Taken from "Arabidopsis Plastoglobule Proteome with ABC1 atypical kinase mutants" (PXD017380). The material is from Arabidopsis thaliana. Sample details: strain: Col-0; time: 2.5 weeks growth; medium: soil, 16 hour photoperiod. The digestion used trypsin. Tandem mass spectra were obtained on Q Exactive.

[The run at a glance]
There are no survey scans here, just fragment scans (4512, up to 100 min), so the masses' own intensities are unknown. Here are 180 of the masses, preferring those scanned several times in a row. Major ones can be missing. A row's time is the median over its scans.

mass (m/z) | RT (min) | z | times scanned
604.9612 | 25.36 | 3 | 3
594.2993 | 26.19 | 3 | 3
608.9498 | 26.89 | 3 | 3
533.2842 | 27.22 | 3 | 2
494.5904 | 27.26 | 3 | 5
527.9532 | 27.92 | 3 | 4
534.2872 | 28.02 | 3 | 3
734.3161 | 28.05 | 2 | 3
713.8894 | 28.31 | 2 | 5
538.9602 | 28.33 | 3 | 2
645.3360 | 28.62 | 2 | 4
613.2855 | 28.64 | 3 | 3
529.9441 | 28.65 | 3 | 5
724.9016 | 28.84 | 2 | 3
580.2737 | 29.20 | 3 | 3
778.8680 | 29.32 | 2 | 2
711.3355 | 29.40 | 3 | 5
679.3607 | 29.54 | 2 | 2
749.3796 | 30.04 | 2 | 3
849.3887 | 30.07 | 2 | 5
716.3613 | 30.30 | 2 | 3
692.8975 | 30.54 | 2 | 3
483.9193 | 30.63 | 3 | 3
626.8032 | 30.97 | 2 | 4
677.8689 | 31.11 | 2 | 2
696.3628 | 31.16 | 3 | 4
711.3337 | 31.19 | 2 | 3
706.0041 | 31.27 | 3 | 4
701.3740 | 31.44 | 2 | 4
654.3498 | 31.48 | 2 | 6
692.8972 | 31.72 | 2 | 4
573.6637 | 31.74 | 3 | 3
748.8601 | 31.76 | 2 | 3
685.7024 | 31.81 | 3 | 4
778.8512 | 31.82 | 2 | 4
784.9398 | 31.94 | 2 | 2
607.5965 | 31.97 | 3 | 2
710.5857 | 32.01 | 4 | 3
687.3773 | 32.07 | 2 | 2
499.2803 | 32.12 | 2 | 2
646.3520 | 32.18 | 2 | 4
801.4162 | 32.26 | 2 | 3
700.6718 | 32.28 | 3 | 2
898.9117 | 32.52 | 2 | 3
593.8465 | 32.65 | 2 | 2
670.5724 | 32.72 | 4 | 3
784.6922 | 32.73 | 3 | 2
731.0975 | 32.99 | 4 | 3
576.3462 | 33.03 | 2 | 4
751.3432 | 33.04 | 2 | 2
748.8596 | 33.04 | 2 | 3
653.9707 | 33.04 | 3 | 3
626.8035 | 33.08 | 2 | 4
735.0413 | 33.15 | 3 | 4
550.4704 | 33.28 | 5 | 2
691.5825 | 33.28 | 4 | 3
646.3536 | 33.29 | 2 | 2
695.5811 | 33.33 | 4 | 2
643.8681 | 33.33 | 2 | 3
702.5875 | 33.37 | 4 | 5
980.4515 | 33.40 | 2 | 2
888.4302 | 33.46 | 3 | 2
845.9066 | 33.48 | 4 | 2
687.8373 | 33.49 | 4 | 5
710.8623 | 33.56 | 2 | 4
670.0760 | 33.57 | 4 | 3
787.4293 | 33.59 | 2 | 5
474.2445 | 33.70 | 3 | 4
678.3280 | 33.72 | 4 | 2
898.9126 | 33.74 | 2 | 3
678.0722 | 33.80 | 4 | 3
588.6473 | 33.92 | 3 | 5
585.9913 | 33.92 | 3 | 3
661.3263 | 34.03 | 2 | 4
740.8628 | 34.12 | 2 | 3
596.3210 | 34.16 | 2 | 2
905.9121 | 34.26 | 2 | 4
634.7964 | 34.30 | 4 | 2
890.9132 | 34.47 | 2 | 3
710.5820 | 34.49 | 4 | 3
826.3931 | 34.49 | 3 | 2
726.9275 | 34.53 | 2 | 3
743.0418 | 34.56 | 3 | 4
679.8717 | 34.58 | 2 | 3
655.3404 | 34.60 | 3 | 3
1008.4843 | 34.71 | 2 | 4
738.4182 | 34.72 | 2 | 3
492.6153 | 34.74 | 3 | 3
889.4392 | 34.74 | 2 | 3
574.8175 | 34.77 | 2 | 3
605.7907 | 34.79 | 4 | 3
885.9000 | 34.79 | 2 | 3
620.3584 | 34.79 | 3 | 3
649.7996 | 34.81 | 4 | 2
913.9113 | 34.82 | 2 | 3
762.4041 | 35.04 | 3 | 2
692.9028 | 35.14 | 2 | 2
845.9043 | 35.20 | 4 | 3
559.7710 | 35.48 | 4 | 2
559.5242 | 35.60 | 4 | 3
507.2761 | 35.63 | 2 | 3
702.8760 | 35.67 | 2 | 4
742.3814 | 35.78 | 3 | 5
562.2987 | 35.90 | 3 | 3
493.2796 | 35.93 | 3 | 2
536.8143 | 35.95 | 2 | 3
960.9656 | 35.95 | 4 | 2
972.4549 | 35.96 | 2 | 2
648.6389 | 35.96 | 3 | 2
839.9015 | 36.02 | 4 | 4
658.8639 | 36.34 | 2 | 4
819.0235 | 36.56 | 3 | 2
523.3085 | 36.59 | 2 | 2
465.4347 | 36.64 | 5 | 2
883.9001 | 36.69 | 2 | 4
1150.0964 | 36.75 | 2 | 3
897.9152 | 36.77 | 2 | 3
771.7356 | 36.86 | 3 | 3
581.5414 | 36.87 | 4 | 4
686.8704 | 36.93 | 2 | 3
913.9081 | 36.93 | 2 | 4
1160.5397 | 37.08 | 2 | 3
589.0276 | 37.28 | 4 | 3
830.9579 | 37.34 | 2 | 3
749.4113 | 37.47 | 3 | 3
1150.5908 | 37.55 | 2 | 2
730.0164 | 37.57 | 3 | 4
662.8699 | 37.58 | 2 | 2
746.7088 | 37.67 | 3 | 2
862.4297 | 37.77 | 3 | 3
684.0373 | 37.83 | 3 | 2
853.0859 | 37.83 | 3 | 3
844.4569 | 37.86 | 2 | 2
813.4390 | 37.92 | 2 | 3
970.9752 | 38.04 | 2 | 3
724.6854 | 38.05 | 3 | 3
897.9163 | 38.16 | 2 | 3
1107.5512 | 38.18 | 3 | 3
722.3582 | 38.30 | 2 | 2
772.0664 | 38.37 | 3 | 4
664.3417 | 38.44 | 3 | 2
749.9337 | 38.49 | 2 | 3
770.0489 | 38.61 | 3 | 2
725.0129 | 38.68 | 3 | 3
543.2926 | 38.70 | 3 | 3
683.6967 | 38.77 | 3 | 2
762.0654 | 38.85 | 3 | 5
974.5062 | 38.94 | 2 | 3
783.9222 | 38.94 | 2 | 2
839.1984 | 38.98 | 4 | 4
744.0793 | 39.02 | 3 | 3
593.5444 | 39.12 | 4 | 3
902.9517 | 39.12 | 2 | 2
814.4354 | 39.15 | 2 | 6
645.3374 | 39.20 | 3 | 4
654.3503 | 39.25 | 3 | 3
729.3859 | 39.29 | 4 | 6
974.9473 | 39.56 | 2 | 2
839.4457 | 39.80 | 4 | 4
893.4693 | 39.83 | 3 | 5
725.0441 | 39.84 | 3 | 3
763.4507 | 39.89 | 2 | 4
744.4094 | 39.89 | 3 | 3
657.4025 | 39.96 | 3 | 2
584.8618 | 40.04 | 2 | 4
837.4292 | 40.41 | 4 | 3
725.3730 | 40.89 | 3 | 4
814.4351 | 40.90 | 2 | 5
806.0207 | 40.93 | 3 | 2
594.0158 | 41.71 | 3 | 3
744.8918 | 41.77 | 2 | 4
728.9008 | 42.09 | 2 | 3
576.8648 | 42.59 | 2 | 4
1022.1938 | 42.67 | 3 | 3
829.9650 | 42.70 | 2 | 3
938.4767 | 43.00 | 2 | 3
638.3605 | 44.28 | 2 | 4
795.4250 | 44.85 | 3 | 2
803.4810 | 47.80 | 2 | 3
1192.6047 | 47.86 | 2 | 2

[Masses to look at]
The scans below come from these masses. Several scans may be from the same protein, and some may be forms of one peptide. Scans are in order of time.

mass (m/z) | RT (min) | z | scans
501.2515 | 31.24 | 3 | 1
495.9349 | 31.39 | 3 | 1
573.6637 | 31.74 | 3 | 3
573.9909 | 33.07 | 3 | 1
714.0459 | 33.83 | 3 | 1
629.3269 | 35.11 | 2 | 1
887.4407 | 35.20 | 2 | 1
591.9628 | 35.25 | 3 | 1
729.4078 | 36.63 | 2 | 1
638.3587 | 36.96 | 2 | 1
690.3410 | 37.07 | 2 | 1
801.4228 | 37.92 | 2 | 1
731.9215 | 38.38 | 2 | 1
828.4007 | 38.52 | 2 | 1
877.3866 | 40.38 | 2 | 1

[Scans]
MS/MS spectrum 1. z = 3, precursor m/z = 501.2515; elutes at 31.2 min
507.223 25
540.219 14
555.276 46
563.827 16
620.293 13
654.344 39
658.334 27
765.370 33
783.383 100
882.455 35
Sequences that fit: {"YEVDLVEVC[Propionamide]HPK": "35%"}
Protein: F19P19.12 protein (F19P19.12, P93818), if the peptide is right
Peaks accounted for:
555.276 y_4
620.293 b_5
654.344 y_5
765.370 y_6-H2O
783.383 y_6
882.455 y_7

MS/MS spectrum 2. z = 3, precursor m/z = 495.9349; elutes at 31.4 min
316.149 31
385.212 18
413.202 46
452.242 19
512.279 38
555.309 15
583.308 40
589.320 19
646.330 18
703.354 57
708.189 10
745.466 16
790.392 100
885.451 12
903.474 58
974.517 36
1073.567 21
Sequences that fit: {"PSDLVALSGGHTFGK": "90%"}
Protein: Peroxidase 32 (PER32, Q9LHB9) (or a close relative)
Peaks accounted for:
316.149 int(SDL)
413.202 b_4
452.242 y_4
512.279 b_5
583.308 b_6
589.320 y_5
646.330 y_6
703.354 y_7
790.392 y_8
885.451 y_9-H2O
903.474 y_9
974.517 y_10
1073.567 y_11

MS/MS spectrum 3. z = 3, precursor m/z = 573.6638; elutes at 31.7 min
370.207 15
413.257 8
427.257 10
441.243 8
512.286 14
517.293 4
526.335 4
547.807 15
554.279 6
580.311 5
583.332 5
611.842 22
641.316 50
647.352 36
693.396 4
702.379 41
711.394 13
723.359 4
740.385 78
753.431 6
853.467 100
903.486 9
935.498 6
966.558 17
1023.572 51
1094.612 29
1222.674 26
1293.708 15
Sequences that fit: {"IAIQAGAAGIIVSNHGAR": "99%"}
Protein: Glycolate oxidase 2 (GLO2, Q9LRS0) (or a close relative)
Peaks accounted for:
512.286 y_10²⁺
547.807 y_11²⁺
554.279 y_5
583.332 y_12²⁺
611.842 y_13²⁺
641.316 y_6
647.352 y_14²⁺
702.379 y_15-H2O²⁺
711.394 y_15²⁺
723.359 y_7-NH3
740.385 y_7
753.431 b_9
853.467 y_8
966.558 y_9
1023.572 y_10
1094.612 y_11
1222.674 y_13
1293.708 y_14

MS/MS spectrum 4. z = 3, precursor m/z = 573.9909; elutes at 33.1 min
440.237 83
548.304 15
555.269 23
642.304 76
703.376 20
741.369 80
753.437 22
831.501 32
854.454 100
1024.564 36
Against scan 3, the neutral mass is about 0.98 Da heavier. Recurring here: that scan's b_9. Shifted by that mass: that scan's y_5 to 555.269, y_6 to 642.304, y_7 to 741.369, y_8 to 854.454, y_10 to 1024.564.
Sequences that fit: {"IAIQAGAAGIIVSN[Deamidated]HGAR": "90%"}
Protein: Glycolate oxidase 2 (GLO2, Q9LRS0) (or a close relative)
Peaks accounted for:
440.237 y_4
548.304 y_11²⁺
555.269 y_5
642.304 y_6
703.376 y_15-NH3²⁺
741.369 y_7
753.437 b_9
854.454 y_8
1024.564 y_10

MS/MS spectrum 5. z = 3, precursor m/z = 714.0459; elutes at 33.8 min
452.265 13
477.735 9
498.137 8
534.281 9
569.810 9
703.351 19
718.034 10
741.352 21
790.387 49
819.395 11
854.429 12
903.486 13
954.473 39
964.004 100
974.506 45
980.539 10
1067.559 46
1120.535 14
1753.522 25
Compared with scan 2, the neutral mass is about 654.33 Da heavier. The peaks in common include that scan's y_7, y_8, y_9 and y_10.
Sequences that fit: {"NVGLDRPSDLVALSGGHTFGK": "90%"}
Protein: Peroxidase 32 (PER32, Q9LHB9) (or a close relative)
Peaks accounted for:
477.735 b_9²⁺
534.281 b_10²⁺
703.351 y_7
790.387 y_8
903.486 y_9
954.473 b_9
964.004 y_19²⁺
974.506 y_10
1067.559 b_10

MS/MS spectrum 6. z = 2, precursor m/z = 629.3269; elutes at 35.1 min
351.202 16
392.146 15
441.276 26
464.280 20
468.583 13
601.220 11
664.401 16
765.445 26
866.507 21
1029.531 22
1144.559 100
Sequences that fit: {"IDM[Dioxidation]TTTVLGFK": "90%"}
Protein: a variant or close relative of Glycolate oxidase 2 (GLO2, Q9LRS0)
Peaks accounted for:
351.202 y_3
392.146 b_3
464.280 y_4
664.401 y_6
765.445 y_7
866.507 y_8
1029.531 y_9
1144.559 y_10

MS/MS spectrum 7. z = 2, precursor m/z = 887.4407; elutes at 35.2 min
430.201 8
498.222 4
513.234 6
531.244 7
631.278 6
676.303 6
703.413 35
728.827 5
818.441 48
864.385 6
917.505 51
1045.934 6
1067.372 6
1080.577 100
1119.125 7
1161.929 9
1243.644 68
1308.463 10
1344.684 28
Sequences that fit: {"SLNDTYYVDSQTVLR": "90%"}
Protein: Phenylalanine--tRNA ligase, chloroplastic/mitochondrial (At3g58140, Q94K73)
Peaks accounted for:
430.201 b_4
513.234 b_5-H2O
531.244 b_5
676.303 b_6-H2O
703.413 y_6
818.441 y_7
917.505 y_8
1080.577 y_9
1243.644 y_10
1344.684 y_11

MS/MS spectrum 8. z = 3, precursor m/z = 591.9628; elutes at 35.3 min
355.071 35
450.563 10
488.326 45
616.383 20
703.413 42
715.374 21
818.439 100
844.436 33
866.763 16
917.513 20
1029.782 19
Same neutral mass as scan 7, at another charge and at about the same time. The peaks in common include scan 7's y_6, y_7 and y_8.
Sequences that fit: {"SLNDTYYVDSQTVLR": "90%"}
Protein: Phenylalanine--tRNA ligase, chloroplastic/mitochondrial (At3g58140, Q94K73)
Peaks accounted for:
488.326 y_4
616.383 y_5
703.413 y_6
818.439 y_7
917.513 y_8

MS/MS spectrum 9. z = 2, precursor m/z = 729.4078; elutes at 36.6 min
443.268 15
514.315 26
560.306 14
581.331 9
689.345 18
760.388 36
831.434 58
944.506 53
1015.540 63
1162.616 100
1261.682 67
Sequences that fit: {"PVVFALAAEGEAGVK": "99%"}
Protein: Glycolate oxidase 2 (GLO2, Q9LRS0)
Peaks accounted for:
443.268 b_4
560.306 y_6
689.345 y_7
760.388 y_8
831.434 y_9
944.506 y_10
1015.540 y_11
1162.616 y_12
1261.682 y_13

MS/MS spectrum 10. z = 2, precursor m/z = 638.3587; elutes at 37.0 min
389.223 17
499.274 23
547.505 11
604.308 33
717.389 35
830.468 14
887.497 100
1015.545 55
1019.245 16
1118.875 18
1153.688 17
Sequences that fit: {"FLQGLLTNDVR": "99%"}
Protein: Putative transferase At4g12130, mitochondrial (At4g12130, Q8L733)
Peaks accounted for:
389.223 b_3
499.274 y_9-H2O²⁺
604.308 y_5
717.389 y_6
830.468 y_7
887.497 b_8
1015.545 y_9

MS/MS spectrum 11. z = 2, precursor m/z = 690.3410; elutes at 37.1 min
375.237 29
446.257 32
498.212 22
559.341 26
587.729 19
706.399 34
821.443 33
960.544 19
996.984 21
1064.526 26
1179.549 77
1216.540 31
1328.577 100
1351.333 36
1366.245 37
Sequences that fit: {"VTDNEDFLADLK": "90%"}
Protein: Peptidyl-prolyl cis-trans isomerase CYP38, chloroplastic (CYP38, Q9SSA5)
Peaks accounted for:
446.257 y_4
559.341 y_5
821.443 y_7
1064.526 y_9
1179.549 y_10
1216.540 b_11-NH3

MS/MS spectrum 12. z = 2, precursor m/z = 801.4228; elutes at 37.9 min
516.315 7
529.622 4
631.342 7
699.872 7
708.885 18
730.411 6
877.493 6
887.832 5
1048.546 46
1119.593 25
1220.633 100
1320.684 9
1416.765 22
Sequences that fit: {"NAPVTAGNFVDLVER": "99%"}
Protein: Peptidyl-prolyl cis-trans isomerase CYP38, chloroplastic (CYP38, Q9SSA5)
Peaks accounted for:
516.315 y_4
631.342 y_5
699.872 y_13-H2O²⁺
708.885 y_13²⁺
730.411 y_6
877.493 y_7
1048.546 y_9
1119.593 y_10
1220.633 y_11
1416.765 y_13

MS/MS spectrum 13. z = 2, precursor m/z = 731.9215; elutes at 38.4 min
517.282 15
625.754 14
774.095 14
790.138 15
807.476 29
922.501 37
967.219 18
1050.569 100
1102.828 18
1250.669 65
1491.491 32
Sequences that fit: {"IVSIQN[Deamidated]GYSLLVR": "90%"}
Protein: F19P19.12 protein (F19P19.12, P93818)
Peaks accounted for:
807.476 y_7
922.501 y_8
1050.569 y_9
1250.669 y_11

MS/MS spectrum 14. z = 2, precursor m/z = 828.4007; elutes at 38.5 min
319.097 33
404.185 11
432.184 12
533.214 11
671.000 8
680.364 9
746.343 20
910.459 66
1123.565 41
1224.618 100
Sequences that fit: {"[Acetyl]-M[Oxidation]EITNVTEYDAIAK": "90%"}
Protein: Glycolate oxidase 2 (GLO2, Q9LRS0) (or a close relative)
Peaks accounted for:
319.097 b_2
404.185 a_3
432.184 b_3
680.364 y_6
746.343 b_6
910.459 y_8
1123.565 y_10
1224.618 y_11

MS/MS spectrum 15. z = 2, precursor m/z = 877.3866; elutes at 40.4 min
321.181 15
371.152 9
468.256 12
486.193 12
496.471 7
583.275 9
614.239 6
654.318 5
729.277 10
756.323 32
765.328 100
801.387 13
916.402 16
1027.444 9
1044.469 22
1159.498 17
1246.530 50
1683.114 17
Sequences that fit: {"[Gln->pyro-Glu]-QLPGESDQDFADFSSK": "99%"}
Protein: Chloroplast stem-loop binding protein of 41 kDa b, chloroplastic (CSP41B, Q9SA52)
Peaks accounted for:
321.181 y_3
583.275 y_5
654.318 y_6
756.323 y_14-H2O²⁺
765.328 y_14²⁺
801.387 y_7
916.402 y_8
1027.444 y_9-NH3
1044.469 y_9
1159.498 y_10
1246.530 y_11

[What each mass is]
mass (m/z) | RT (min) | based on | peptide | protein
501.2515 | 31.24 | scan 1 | YEVDLVEVC[Propionamide]HPK (only a guess) | F19P19.12, if the peptide is right
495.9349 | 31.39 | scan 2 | PSDLVALSGGHTFGK | PER32 (or a close relative)
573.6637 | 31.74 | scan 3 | IAIQAGAAGIIVSNHGAR | GLO2 (or a close relative)
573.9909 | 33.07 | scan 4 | IAIQAGAAGIIVSN[Deamidated]HGAR | GLO2 (or a close relative)
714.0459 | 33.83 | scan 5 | NVGLDRPSDLVALSGGHTFGK | PER32 (or a close relative)
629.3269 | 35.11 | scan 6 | IDM[Dioxidation]TTTVLGFK | a variant or close relative of GLO2
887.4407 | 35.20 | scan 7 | SLNDTYYVDSQTVLR | At3g58140
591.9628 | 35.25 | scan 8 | SLNDTYYVDSQTVLR | At3g58140
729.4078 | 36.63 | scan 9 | PVVFALAAEGEAGVK | GLO2
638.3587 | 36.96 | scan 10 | FLQGLLTNDVR | At4g12130
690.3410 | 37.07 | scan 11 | VTDNEDFLADLK | CYP38
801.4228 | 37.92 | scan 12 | NAPVTAGNFVDLVER | CYP38
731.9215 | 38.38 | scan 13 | IVSIQN[Deamidated]GYSLLVR | F19P19.12
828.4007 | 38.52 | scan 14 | [Acetyl]-M[Oxidation]EITNVTEYDAIAK | GLO2 (or a close relative)
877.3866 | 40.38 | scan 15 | [Gln->pyro-Glu]-QLPGESDQDFADFSSK | CSP41B

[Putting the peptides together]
- Scans 2 and 5: 2 peptides of Peroxidase 32 (PER32, Q9LHB9). These scans cover residues 183-203 of its 352 residues. Each could also come from a close relative.
- Scans 3, 4, 6, 9 and 14: 4 peptides of Glycolate oxidase 2 (GLO2, Q9LRS0) or of its close relatives.
- Scans 11 and 12: 2 peptides of Peptidyl-prolyl cis-trans isomerase CYP38, chloroplastic (CYP38, Q9SSA5). These scans cover residues 266-280 and 400-411 of its 437 residues.